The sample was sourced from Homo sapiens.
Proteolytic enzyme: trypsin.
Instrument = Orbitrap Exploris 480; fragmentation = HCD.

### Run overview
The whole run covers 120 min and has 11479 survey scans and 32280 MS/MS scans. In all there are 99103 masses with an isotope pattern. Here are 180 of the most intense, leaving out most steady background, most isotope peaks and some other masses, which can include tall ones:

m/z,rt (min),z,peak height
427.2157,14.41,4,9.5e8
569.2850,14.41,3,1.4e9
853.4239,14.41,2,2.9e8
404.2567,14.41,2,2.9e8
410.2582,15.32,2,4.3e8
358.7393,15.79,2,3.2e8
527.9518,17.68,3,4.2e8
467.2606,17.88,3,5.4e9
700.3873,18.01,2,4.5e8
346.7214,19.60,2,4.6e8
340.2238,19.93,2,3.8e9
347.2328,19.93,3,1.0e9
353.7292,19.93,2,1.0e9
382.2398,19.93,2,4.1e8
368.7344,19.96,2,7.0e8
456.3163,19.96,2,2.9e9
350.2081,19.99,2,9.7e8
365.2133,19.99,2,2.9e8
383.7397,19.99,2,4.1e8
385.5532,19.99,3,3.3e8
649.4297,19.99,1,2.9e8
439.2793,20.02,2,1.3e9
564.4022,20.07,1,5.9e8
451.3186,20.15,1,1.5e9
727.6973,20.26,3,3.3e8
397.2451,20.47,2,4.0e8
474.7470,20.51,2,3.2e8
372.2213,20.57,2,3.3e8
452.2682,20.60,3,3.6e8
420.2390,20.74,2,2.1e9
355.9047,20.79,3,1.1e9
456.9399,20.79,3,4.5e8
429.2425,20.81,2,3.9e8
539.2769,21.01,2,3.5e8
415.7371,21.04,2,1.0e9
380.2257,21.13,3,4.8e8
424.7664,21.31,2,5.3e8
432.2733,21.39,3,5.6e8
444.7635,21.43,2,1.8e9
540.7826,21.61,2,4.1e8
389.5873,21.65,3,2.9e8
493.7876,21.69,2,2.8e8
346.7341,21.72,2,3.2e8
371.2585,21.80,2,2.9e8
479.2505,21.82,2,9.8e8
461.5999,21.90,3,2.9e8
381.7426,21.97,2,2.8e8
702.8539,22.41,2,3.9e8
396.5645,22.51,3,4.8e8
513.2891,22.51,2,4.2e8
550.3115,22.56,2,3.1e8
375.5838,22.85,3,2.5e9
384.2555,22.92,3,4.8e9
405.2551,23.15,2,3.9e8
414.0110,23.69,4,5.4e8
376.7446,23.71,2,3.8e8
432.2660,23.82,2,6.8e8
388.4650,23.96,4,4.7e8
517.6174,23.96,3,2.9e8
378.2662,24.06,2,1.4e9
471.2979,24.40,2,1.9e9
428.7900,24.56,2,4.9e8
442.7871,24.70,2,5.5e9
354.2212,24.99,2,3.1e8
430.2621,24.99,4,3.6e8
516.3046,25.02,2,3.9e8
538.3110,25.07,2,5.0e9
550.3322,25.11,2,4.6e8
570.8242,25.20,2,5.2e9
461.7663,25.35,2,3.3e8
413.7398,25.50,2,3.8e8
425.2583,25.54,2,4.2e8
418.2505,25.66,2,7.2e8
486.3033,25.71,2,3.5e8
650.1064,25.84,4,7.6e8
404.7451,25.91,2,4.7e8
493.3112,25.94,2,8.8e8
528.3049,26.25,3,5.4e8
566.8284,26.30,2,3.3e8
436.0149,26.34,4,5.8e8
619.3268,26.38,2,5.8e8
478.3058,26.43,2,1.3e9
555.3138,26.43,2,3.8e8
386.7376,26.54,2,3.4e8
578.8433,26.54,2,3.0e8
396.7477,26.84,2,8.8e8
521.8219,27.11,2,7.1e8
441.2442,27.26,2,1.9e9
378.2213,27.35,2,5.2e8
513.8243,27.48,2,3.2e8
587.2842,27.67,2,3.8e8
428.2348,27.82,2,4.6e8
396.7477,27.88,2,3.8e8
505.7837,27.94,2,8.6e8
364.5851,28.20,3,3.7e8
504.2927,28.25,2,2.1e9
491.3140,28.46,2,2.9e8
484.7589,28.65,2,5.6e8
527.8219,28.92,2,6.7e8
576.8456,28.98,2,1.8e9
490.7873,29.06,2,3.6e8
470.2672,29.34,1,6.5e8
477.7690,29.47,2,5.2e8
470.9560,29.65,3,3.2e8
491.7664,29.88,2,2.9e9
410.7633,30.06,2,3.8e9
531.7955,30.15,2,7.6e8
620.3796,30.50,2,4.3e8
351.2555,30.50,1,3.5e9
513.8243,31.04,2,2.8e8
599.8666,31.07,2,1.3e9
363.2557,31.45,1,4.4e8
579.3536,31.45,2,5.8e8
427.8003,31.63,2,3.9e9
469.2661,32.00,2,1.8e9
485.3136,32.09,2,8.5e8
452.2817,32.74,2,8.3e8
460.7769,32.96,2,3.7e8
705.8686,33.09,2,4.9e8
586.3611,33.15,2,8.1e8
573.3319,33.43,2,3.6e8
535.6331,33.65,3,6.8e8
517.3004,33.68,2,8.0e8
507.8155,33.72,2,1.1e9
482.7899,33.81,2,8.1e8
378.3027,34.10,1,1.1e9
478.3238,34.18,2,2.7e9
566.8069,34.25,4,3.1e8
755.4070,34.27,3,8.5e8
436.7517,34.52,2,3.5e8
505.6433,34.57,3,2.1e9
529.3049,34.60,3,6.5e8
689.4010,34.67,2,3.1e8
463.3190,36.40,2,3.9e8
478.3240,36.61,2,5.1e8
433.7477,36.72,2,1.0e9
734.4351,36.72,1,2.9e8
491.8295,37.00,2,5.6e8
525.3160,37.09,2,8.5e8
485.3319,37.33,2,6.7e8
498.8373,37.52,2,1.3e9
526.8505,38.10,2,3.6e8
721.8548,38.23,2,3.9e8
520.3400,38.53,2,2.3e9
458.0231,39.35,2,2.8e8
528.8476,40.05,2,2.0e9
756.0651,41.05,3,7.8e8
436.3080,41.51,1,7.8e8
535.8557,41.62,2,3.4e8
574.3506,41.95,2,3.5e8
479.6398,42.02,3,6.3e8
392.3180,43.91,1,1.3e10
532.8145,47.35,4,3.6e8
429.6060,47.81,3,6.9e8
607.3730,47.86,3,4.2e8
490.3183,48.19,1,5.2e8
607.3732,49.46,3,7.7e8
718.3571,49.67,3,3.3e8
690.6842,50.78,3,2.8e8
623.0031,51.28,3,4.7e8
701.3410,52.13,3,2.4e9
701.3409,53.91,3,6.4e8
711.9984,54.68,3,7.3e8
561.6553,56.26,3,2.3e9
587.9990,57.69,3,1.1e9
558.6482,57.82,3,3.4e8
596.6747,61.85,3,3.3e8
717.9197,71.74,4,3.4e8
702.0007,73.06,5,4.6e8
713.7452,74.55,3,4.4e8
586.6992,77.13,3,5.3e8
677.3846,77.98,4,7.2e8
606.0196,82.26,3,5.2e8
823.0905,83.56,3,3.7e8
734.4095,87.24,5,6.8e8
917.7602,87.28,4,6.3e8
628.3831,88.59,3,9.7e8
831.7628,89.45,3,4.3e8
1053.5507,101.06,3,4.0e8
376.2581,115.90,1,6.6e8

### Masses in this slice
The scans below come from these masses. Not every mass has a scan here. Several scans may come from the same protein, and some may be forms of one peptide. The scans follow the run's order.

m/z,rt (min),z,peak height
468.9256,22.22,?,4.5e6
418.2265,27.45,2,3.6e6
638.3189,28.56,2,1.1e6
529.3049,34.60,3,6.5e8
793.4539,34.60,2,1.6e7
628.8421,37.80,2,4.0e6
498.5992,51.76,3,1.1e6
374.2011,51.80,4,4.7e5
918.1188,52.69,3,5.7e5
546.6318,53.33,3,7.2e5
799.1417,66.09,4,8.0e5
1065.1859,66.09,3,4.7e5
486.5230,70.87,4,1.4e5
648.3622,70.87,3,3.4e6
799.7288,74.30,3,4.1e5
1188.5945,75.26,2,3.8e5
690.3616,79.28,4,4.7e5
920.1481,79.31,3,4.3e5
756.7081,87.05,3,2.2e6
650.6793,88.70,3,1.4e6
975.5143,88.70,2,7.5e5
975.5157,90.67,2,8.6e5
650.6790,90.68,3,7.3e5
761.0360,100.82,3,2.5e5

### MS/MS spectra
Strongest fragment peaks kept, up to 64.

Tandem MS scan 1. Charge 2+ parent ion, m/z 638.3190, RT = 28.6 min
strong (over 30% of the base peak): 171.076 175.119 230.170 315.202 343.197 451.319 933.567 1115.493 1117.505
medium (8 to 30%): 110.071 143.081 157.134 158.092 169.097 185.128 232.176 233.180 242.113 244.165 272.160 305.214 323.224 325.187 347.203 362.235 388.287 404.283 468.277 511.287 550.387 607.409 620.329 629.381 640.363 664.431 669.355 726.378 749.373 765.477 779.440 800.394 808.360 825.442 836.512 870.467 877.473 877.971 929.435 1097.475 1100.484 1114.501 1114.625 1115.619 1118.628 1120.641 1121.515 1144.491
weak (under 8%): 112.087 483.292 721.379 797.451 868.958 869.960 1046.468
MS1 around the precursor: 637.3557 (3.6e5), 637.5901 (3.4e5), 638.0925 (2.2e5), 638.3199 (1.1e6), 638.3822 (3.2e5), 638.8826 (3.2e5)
Ions assigned: 175.119 [y1] | 347.203 [y3] | 808.360 [y7] | 468.277 [b1] | 640.363 [b3] | 800.394 [b4] | 929.435 [b5] | 158.092 [y1-NH3] | 112.087 [Imm-R-NH3] | 305.214 [whole tag]
Proposed sequence: (tmtpro)-YTAC(cam)ETAR
Reliability: 90%
From: Prothrombin (F2, P00734)

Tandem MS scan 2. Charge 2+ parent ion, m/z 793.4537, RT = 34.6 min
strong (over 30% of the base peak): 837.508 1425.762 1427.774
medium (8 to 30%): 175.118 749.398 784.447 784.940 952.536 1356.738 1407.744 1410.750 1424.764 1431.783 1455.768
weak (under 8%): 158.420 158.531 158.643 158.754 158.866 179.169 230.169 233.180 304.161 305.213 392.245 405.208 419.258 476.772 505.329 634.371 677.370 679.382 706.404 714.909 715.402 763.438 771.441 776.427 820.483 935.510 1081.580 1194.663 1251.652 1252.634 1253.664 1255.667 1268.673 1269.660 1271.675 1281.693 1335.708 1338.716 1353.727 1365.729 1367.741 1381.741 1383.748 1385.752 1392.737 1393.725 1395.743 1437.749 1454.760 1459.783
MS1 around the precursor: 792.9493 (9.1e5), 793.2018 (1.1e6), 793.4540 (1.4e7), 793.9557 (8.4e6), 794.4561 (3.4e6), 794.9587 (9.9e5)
Ions assigned: 175.118 [y1] | 304.161 [y2] | 405.208 [y3] | 837.508 [y4] | 419.258 [y4++] | 952.536 [y5] | 476.772 [y5++] | 1081.580 [y6] | 1194.663 [y7] | 392.245 [b1] | 505.329 [b2] | 634.371 [b3] | 749.398 [b4] | 706.404 [b7++] | 820.483 [y4-NH3] | 935.510 [y5-NH3] | 784.447 [precursor-H2O++] | 784.940 [precursor-NH3++] | 305.213 [whole tag]
Proposed sequence: (tmtpro)-SLEDK(tmtpro)TER
Reliability: 99%
From: Prothrombin (F2, P00734)

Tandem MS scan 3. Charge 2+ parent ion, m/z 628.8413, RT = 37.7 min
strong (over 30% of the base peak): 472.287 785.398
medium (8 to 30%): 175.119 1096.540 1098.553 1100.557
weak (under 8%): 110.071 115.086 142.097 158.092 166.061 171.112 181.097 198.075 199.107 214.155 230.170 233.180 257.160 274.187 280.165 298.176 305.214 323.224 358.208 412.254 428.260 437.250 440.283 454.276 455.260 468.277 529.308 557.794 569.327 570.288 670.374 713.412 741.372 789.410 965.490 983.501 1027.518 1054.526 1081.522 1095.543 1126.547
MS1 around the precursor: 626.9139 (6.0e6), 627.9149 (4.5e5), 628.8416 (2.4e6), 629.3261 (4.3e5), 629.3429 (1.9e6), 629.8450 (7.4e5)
Ions assigned: 175.119 [y1] | 274.187 [y2] | 472.287 [y4] | 789.410 [y7] | 468.277 [b1] | 569.327 [b2] | 670.374 [b3] | 785.398 [b4] | 983.501 [b6] | 158.092 [y1-NH3] | 257.160 [y2-NH3] | 358.208 [y3-NH3] | 454.276 [y4-H2O] | 455.260 [y4-NH3] | 570.288 [y5-NH3] | 965.490 [b6-H2O] | 440.283 [a1] | 171.112 [internal PT-CO] | 181.097 [internal PT-H2O] | 199.107 [internal PT] | 280.165 [internal PTV-H2O] | 298.176 [internal PTV] | 305.214 [whole tag]
Proposed sequence: (tmtpro)-YTTDPTVR
Reliability: 99%
From: Prothrombin (F2, P00734)

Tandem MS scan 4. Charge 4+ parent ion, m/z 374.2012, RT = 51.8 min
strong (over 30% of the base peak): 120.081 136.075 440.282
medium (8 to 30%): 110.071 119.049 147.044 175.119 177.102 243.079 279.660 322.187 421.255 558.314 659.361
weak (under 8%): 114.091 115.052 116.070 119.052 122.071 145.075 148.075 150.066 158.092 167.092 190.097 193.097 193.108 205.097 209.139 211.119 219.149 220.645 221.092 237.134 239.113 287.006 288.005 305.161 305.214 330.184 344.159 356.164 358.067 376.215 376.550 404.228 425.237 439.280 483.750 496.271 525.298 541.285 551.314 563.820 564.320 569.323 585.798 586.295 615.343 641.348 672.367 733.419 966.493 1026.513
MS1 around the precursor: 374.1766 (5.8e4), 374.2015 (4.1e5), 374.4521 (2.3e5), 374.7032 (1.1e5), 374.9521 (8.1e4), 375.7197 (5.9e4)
Ions assigned: 175.119 [y1] | 322.187 [y2] | 421.255 [y3] | 558.314 [y4] | 279.660 [y4++] | 659.361 [y5] | 330.184 [y5++] | 1026.513 [y8] | 525.298 [b2] | 672.367 [b3] | 158.092 [y1-NH3] | 305.161 [y2-NH3] | 404.228 [y3-NH3] | 541.285 [y4-NH3] | 641.348 [y5-H2O] | 440.282 [a1] | 177.102 [internal GF-CO] | 205.097 [internal GF] | 209.139 [internal HV-CO] | 211.119 [internal TH-CO] | 237.134 [internal HV] | 239.113 [internal TH] | 110.071 [Imm-H] | 120.081 [Imm-F] | 136.075 [Imm-Y] | 305.214 [whole tag]
Proposed sequence: (tmtpro)-YGFYTHVFR
Reliability: 99%
From: Prothrombin (F2, P00734)

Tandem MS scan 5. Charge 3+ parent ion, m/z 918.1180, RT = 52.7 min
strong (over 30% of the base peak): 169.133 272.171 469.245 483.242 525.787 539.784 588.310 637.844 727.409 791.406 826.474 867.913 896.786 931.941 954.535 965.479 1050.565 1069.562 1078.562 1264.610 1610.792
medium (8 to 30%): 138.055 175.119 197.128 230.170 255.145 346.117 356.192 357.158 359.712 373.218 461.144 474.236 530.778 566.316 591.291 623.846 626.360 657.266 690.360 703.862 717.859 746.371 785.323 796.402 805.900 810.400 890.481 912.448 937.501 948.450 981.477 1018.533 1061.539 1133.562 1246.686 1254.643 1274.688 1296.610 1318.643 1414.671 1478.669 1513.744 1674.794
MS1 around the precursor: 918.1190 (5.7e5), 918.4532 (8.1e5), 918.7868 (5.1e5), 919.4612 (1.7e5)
Ions assigned: 175.119 [y1] | 272.171 [y2] | 373.218 [y3] | 591.291 [y5] | 690.360 [y6] | 791.406 [y7] | 890.481 [y8] | 1018.533 [y9] | 1133.562 [y10] | 1318.643 [y12] | 1478.669 [y13] | 1674.794 [y15] | 359.712 [b3++] | 965.479 [b5] | 483.242 [b5++] | 1078.562 [b6] | 539.784 [b6++] | 588.310 [b7++] | 1274.688 [b8] | 637.844 [b8++] | 717.859 [b9++] | 746.371 [b10++] | 810.400 [b11++] | 867.913 [b12++] | 931.941 [b13++] | 981.477 [b14++] | 255.145 [y2-NH3] | 356.192 [y3-NH3] | 626.360 [y6-CH4SO] | 727.409 [y7-CH4SO] | 826.474 [y8-CH4SO] | 954.535 [y9-CH4SO] | 1069.562 [y10-CH4SO] | 1254.643 [y12-CH4SO] | 1414.671 [y13-CH4SO] | 1513.744 [y14-CH4SO] | 1610.792 [y15-CH4SO] | 948.450 [b5-NH3] | 474.236 [b5-H2O++] | 1061.539 [b6-NH3] | 530.778 [b6-H2O++] | 1050.565 [a6] | 1246.686 [a8] | 896.786 [precursor-CH4SO+++] | 912.448 [precursor-NH3+++] | 169.133 [internal PV-CO] | 197.128 [internal PV] | 346.117 [internal C(cam)GQ] | 357.158 [internal PVC(cam)] | 461.144 [internal C(cam)GQD] | 657.266 [internal PVC(cam)GQD]
Proposed sequence: (tmtpro)-RQEC(cam)SIPVC(cam)GQDQVTVAM(ox)TPR
Reliability: 99%
From: Prothrombin (F2, P00734)

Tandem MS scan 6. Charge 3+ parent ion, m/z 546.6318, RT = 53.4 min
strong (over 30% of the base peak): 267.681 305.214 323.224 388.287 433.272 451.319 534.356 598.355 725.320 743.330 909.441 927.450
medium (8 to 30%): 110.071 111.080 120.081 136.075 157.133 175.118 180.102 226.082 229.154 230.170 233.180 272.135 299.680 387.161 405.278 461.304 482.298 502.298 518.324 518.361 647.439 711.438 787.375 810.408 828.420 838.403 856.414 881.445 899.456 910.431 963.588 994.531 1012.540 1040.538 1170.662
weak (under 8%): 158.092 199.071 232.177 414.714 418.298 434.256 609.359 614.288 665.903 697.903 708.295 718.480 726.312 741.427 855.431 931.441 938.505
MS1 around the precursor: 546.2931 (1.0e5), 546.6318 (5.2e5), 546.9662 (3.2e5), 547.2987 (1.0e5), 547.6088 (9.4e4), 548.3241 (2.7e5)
Ions assigned: 451.319 [y1] | 598.355 [y2] | 299.680 [y2++] | 711.438 [y3] | 697.903 [y9++] | 743.330 [b6] | 856.414 [b7] | 927.450 [b8] | 1040.538 [b9] | 534.356 [y2-CH4SO] | 267.681 [y2-CH4SO++] | 647.439 [y3-CH4SO] | 718.480 [y4-CH4SO] | 665.903 [y9-CH4SO++] | 226.082 [b2-H2O] | 725.320 [b6-H2O] | 838.403 [b7-H2O] | 909.441 [b8-H2O] | 910.431 [b8-NH3] | 828.420 [a7] | 899.456 [a8] | 1012.540 [a9] | 387.161 [internal DRD] | 305.214 [whole tag]
Proposed sequence: ENLDRDIALM(ox)K(tmtpro)
Reliability: 99%
From: Prothrombin (F2, P00734)

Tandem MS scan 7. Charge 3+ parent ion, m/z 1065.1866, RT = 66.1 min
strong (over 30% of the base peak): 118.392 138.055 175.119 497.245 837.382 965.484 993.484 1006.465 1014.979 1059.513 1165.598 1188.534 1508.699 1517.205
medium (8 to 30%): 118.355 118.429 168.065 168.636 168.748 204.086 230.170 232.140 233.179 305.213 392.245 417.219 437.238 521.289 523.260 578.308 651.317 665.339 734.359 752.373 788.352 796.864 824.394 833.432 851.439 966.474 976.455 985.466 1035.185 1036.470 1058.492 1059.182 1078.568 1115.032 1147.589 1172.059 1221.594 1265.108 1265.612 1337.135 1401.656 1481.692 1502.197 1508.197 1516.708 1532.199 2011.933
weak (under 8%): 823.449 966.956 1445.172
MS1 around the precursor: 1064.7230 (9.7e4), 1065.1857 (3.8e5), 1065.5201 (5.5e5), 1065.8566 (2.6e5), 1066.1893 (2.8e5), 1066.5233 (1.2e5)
Ions assigned: 175.119 [y1] | 232.140 [y2] | 523.260 [y4] | 651.317 [y5] | 837.382 [y7] | 993.484 [y8] | 497.245 [y8++] | 796.864 [y13++] | 1014.979 [y17++] | 1058.492 [y18++] | 1115.032 [y19++] | 1172.059 [y20++] | 1221.594 [y21++] | 1265.108 [y22++] | 1337.135 [y24++] | 1401.656 [y25++] | 392.245 [b1] | 521.289 [b2] | 578.308 [b3] | 665.339 [b4] | 752.373 [b5] | 851.439 [b6] | 965.484 [b7] | 1078.568 [b8] | 1165.598 [b9] | 976.455 [y8-NH3] | 1188.534 [y10-NH3] | 788.352 [y13-NH3++] | 2011.933 [y17-NH3] | 1006.465 [y17-NH3++] | 734.359 [b5-H2O] | 833.432 [b6-H2O] | 1147.589 [b9-H2O] | 823.449 [a6] | 1059.182 [precursor-H2O+++] | 1059.513 [precursor-NH3+++] | 437.238 [internal PPLE] | 305.213 [whole tag] | 1265.612 [y22++ iso1]
Proposed sequence: (tmtpro)-SEGSSVNLSPPLEQC(cam)VPDRGQ(deam)QYQGR
Reliability: 90%
Other possibilities: (tmtpro)-SEGSSVNLSPPLEQC(cam)VPDRGQQ(deam)YQGR (5%)
The peaks do not settle the modification site.
From: Prothrombin (F2, P00734)

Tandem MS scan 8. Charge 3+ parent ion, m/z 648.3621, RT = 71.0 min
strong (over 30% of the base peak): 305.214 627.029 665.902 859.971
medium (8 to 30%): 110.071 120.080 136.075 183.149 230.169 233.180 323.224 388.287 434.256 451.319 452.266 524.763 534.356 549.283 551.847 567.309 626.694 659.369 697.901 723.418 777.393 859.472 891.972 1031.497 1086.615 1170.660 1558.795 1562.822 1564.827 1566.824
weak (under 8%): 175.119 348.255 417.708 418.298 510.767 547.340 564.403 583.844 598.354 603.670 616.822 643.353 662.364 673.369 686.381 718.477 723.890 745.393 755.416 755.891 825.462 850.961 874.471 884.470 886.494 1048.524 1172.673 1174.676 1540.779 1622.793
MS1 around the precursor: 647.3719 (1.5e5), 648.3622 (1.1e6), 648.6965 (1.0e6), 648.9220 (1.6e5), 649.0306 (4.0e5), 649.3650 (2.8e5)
Compared with scan 6, this peptide measures about 305.19 Da heavier. Recurring here: that scan's y1, y2 and y9++. Moved by the same mass: scan 6's b6 to 1048.524.
Ions assigned: 451.319 [y1] | 598.354 [y2] | 583.844 [y7++] | 697.901 [y9++] | 755.416 [y10++] | 434.256 [b1] | 549.283 [b2] | 662.364 [b3] | 777.393 [b4] | 1048.524 [b6] | 524.763 [b6++] | 616.822 [b8++] | 673.369 [b9++] | 534.356 [y2-CH4SO] | 718.477 [y4-CH4SO] | 551.847 [y7-CH4SO++] | 665.902 [y9-CH4SO++] | 723.418 [y10-CH4SO++] | 1031.497 [b6-NH3] | 627.029 [precursor-CH4SO+++] | 305.214 [whole tag]
Proposed sequence: (tmtpro)-EN(deam)LDRDIALM(ox)K(tmtpro)
Reliability: 99%
From: Prothrombin (F2, P00734)

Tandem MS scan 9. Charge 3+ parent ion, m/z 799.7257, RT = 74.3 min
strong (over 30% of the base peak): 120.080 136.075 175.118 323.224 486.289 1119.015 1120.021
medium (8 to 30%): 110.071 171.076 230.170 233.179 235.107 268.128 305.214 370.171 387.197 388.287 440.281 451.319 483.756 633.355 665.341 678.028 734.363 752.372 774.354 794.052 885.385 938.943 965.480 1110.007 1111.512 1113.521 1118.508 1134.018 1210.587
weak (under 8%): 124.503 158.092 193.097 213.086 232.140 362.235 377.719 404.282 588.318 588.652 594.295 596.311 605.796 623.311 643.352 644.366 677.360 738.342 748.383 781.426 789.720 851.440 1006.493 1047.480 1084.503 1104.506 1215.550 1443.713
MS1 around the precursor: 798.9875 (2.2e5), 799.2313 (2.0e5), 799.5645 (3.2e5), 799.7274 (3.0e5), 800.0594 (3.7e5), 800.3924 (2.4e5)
Ions assigned: none made
Proposed sequence: unassigned

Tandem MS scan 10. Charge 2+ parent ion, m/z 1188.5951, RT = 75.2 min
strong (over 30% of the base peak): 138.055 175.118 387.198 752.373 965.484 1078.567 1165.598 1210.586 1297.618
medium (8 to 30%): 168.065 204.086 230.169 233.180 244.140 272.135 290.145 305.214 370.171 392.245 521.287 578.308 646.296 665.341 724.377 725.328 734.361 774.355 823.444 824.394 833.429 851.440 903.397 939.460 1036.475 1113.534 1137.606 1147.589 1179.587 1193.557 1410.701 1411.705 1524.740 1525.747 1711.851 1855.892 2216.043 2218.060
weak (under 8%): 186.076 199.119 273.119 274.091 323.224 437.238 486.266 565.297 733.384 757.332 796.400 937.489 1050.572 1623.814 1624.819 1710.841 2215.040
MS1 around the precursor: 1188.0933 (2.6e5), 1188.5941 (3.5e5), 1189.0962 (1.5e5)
Ions assigned: 175.118 [y1] | 290.145 [y2] | 387.198 [y3] | 486.266 [y4] | 646.296 [y5] | 774.355 [y6] | 903.397 [y7] | 1113.534 [y9] | 1210.586 [y10] | 1297.618 [y11] | 1410.701 [y12] | 1524.740 [y13] | 1623.814 [y14] | 1710.841 [y15] | 392.245 [b1] | 521.287 [b2] | 578.308 [b3] | 665.341 [b4] | 752.373 [b5] | 851.440 [b6] | 965.484 [b7] | 1078.567 [b8] | 1165.598 [b9] | 272.135 [y2-H2O] | 273.119 [y2-NH3] | 370.171 [y3-NH3] | 757.332 [y6-NH3] | 1193.557 [y10-NH3] | 734.361 [b5-H2O] | 833.429 [b6-H2O] | 1147.589 [b9-H2O] | 724.377 [a5] | 823.444 [a6] | 937.489 [a7] | 1050.572 [a8] | 1137.606 [a9] | 1179.587 [precursor-NH3++] | 437.238 [internal PPLE] | 565.297 [internal PPLEQ] | 725.328 [internal PPLEQC(cam)] | 305.214 [whole tag] | 1411.705 [y12 iso1] | 1525.747 [y13 iso1] | 1624.819 [y14 iso1] | 1711.851 [y15 iso1]
Proposed sequence: (tmtpro)-SEGSSVNLSPPLEQC(cam)VPDR via the M+1 peak
Reliability: 99%
From: Prothrombin (F2, P00734)

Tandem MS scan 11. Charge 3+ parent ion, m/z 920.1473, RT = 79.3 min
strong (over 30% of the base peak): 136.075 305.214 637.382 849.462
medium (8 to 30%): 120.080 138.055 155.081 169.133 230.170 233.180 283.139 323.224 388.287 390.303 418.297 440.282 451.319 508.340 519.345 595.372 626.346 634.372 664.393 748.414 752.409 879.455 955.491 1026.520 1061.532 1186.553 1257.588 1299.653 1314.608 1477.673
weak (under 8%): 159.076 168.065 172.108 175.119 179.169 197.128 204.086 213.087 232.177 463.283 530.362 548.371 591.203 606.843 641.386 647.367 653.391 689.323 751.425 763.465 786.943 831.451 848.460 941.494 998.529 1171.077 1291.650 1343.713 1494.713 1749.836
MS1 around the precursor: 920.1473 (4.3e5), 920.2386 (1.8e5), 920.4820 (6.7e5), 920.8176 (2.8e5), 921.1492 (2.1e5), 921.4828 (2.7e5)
Ions assigned: 451.319 [y1] | 508.340 [y2] | 637.382 [y3] | 752.409 [y4] | 849.462 [y5] | 641.386 [y6++] | 751.425 [y8++] | 786.943 [y9++] | 1171.077 [y15++] | 418.297 [b1] | 519.345 [b2] | 634.372 [b3] | 748.414 [b4] | 879.455 [b5] | 1026.520 [b6] | 1186.553 [b7] | 1257.588 [b8] | 1314.608 [b9] | 1477.673 [b10] | 955.491 [b11++] | 1061.532 [b13++] | 831.451 [y5-H2O] | 390.303 [a1] | 998.529 [a6] | 213.087 [internal PD] | 530.362 [internal K(tmtpro)P] | 653.391 [internal GYK(tmtpro)] | 120.080 [Imm-F] | 136.075 [Imm-Y] | 305.214 [whole tag]
Proposed sequence: (tmtpro)-ITDNMFC(cam)AGYK(tmtpro)PDEGK(tmtpro)
Reliability: 99%
From: Prothrombin (F2, P00734)

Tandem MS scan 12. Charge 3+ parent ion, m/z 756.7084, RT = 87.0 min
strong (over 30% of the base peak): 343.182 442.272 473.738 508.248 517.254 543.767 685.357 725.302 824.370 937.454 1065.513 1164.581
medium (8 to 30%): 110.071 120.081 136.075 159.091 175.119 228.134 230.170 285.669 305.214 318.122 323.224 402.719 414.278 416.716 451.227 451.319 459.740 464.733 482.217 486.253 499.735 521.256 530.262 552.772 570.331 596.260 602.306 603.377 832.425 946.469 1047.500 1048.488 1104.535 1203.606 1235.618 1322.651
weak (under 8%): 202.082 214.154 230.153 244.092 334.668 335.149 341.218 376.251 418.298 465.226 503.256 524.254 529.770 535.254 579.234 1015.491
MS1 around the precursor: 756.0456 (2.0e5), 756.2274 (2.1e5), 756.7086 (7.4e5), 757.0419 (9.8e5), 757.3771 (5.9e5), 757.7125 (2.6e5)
Ions assigned: 175.119 [y1] | 335.149 [y2] | 482.217 [y3] | 596.260 [y4] | 725.302 [y5] | 824.370 [y6] | 937.454 [y7] | 1065.513 [y8] | 1164.581 [y9] | 1235.618 [y10] | 1322.651 [y11] | 442.272 [b1] | 570.331 [b2] | 285.669 [b2++] | 685.357 [b3] | 343.182 [b3++] | 832.425 [b4] | 416.716 [b4++] | 946.469 [b5] | 473.738 [b5++] | 517.254 [b6++] | 1104.535 [b7] | 552.772 [b7++] | 1203.606 [b8] | 602.306 [b8++] | 1047.500 [b15++] | 318.122 [y2-NH3] | 579.234 [y4-NH3] | 1048.488 [y8-NH3] | 524.254 [y8-H2O++] | 334.668 [b3-NH3++] | 464.733 [b5-H2O++] | 465.226 [b5-NH3++] | 1015.491 [b6-H2O] | 508.248 [b6-H2O++] | 543.767 [b7-H2O++] | 414.278 [a1] | 202.082 [internal NS] | 228.134 [internal VQ] | 244.092 [internal QD] | 341.218 [internal VQL] | 110.071 [Imm-H] | 120.081 [Imm-F] | 305.214 [whole tag]
Proposed sequence: (tmtpro)-HQDFNSAVQLVENFC(cam)R
Reliability: 99%
From: Prothrombin (F2, P00734)

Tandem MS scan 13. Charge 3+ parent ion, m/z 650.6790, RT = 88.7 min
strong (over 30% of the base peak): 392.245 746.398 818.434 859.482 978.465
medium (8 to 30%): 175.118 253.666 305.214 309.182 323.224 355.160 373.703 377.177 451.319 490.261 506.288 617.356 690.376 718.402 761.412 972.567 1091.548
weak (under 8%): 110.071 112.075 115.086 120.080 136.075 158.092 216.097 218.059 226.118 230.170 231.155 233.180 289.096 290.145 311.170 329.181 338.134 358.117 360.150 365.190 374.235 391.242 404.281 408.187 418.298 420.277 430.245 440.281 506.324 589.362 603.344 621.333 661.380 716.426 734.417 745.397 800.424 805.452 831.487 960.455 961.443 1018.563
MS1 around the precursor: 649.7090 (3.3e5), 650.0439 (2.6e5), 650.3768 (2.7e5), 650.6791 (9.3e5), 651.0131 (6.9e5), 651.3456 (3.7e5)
Ions assigned: 175.118 [y1] | 290.145 [y2] | 377.177 [y3] | 490.261 [y4] | 603.344 [y5] | 690.376 [y6] | 761.412 [y7] | 818.434 [y8] | 978.465 [y9] | 1091.548 [y10] | 392.245 [b1] | 617.356 [b3] | 746.398 [b4] | 859.482 [b5] | 972.567 [b6] | 158.092 [y1-NH3] | 360.150 [y3-NH3] | 800.424 [y8-H2O] | 960.455 [y9-H2O] | 961.443 [y9-NH3] | 589.362 [a3] | 718.402 [a4] | 831.487 [a5] | 216.097 [internal GAS] | 218.059 [internal C(cam)G] | 226.118 [internal PQ] | 289.096 [internal C(cam)GA] | 329.181 [internal GASL] | 355.160 [internal PQE] | 305.214 [whole tag]
Proposed sequence: (tmtpro)-SPQELLC(cam)GASLISDR
Reliability: 99%
From: Prothrombin (F2, P00734)

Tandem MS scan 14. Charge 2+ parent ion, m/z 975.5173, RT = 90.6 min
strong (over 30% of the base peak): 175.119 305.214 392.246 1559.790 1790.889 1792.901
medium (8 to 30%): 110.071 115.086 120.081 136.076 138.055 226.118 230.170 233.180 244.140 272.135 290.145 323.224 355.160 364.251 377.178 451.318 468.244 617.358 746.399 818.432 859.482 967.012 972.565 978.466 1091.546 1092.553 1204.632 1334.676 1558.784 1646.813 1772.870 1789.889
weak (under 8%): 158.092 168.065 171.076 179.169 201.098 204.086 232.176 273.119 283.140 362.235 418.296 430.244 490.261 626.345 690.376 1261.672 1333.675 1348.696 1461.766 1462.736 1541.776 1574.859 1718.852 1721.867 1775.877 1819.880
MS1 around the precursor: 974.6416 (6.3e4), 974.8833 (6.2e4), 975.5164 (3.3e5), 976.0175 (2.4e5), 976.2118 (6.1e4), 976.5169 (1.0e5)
The same neutral mass as scan 13, at another charge, but 2 min later. The peaks in common include that scan's y1, y2, y3, y4, y6, y8, y9 and y10.
Ions assigned: 175.119 [y1] | 290.145 [y2] | 377.178 [y3] | 490.261 [y4] | 690.376 [y6] | 818.432 [y8] | 978.466 [y9] | 1091.546 [y10] | 1204.632 [y11] | 1333.675 [y12] | 1558.784 [y14] | 392.246 [b1] | 617.358 [b3] | 746.399 [b4] | 859.482 [b5] | 972.565 [b6] | 158.092 [y1-NH3] | 272.135 [y2-H2O] | 273.119 [y2-NH3] | 364.251 [a1] | 226.118 [internal PQ] | 355.160 [internal PQE] | 468.244 [internal PQEL] | 305.214 [whole tag] | 1092.553 [y10 iso1]
Proposed sequence: (tmtpro)-SPQELLC(cam)GASLISDR
Reliability: 99%
From: Prothrombin (F2, P00734)

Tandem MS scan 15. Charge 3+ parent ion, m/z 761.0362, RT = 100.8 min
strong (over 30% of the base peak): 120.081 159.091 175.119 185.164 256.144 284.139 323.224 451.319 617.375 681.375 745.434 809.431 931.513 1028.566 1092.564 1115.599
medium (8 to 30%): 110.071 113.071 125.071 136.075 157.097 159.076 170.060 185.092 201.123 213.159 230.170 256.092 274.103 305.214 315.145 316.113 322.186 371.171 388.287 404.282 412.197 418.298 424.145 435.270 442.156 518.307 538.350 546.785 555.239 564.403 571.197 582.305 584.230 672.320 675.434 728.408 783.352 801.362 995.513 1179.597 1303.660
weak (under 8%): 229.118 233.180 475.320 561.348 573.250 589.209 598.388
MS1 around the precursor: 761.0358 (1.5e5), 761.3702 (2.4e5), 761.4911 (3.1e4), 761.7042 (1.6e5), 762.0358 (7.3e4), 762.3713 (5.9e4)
Ions assigned: 175.119 [y1] | 322.186 [y2] | 435.270 [y3] | 582.305 [y4] | 681.375 [y5] | 809.431 [y6] | 995.513 [y7] | 1092.564 [y8] | 546.785 [y8++] | 1179.597 [y9] | 213.159 [b2] | 672.320 [b7] | 801.362 [b8] | 518.307 [y4-CH4SO] | 617.375 [y5-CH4SO] | 745.434 [y6-CH4SO] | 931.513 [y7-CH4SO] | 1028.566 [y8-CH4SO] | 1115.599 [y9-CH4SO] | 1303.660 [y11-CH4SO] | 783.352 [b8-H2O] | 185.164 [a2] | 256.092 [internal EGS-H2O] | 274.103 [internal EGS] | 316.113 [internal DAE] | 371.171 [internal SPW] | 412.197 [internal PWQ] | 120.081 [Imm-F] | 159.091 [Imm-W]
Proposed sequence: IVEGSDAEIGMSPWQVM(ox)LFR
Reliability: 99%
From: Prothrombin (F2, P00734)

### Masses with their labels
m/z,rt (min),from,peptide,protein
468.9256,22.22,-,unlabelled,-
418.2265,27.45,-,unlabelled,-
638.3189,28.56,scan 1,(tmtpro)-YTAC(cam)ETAR,F2
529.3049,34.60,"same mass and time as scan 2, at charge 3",(tmtpro)-SLEDK(tmtpro)TER,F2
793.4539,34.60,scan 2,(tmtpro)-SLEDK(tmtpro)TER,F2
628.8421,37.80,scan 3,(tmtpro)-YTTDPTVR,F2
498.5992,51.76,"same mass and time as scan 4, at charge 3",(tmtpro)-YGFYTHVFR,F2
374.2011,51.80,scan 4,(tmtpro)-YGFYTHVFR,F2
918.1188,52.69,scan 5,(tmtpro)-RQEC(cam)SIPVC(cam)GQDQVTVAM(ox)TPR,F2
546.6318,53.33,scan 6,ENLDRDIALM(ox)K(tmtpro),F2
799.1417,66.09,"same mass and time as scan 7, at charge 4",(tmtpro)-SEGSSVNLSPPLEQC(cam)VPDRGQ(deam)QYQGR (site uncertain),F2
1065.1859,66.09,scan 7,(tmtpro)-SEGSSVNLSPPLEQC(cam)VPDRGQ(deam)QYQGR (site uncertain),F2
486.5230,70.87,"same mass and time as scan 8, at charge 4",(tmtpro)-EN(deam)LDRDIALM(ox)K(tmtpro),F2
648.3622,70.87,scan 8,(tmtpro)-EN(deam)LDRDIALM(ox)K(tmtpro),F2
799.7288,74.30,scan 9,unlabelled,-
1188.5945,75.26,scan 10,(tmtpro)-SEGSSVNLSPPLEQC(cam)VPDR via the M+1 peak,F2
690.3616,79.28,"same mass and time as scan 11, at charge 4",(tmtpro)-ITDNMFC(cam)AGYK(tmtpro)PDEGK(tmtpro),F2
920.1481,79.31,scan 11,(tmtpro)-ITDNMFC(cam)AGYK(tmtpro)PDEGK(tmtpro),F2
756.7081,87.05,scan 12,(tmtpro)-HQDFNSAVQLVENFC(cam)R,F2
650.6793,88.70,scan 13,(tmtpro)-SPQELLC(cam)GASLISDR,F2
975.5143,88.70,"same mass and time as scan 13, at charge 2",(tmtpro)-SPQELLC(cam)GASLISDR,F2
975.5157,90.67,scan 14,(tmtpro)-SPQELLC(cam)GASLISDR,F2
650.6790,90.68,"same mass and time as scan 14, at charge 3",(tmtpro)-SPQELLC(cam)GASLISDR,F2
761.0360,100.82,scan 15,IVEGSDAEIGMSPWQVM(ox)LFR,F2

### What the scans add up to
- Scans 1, 2, 3, 4, 5, 6, 7, 8, 10, 11, 12, 13, 14 and 15: 12 peptides of Prothrombin (F2, P00734). These scans cover residues 87-94, 170-224, 248-263, 346-353, 364-383, 385-399, 457-467, 544-559 and 600-608 of its 622 residues.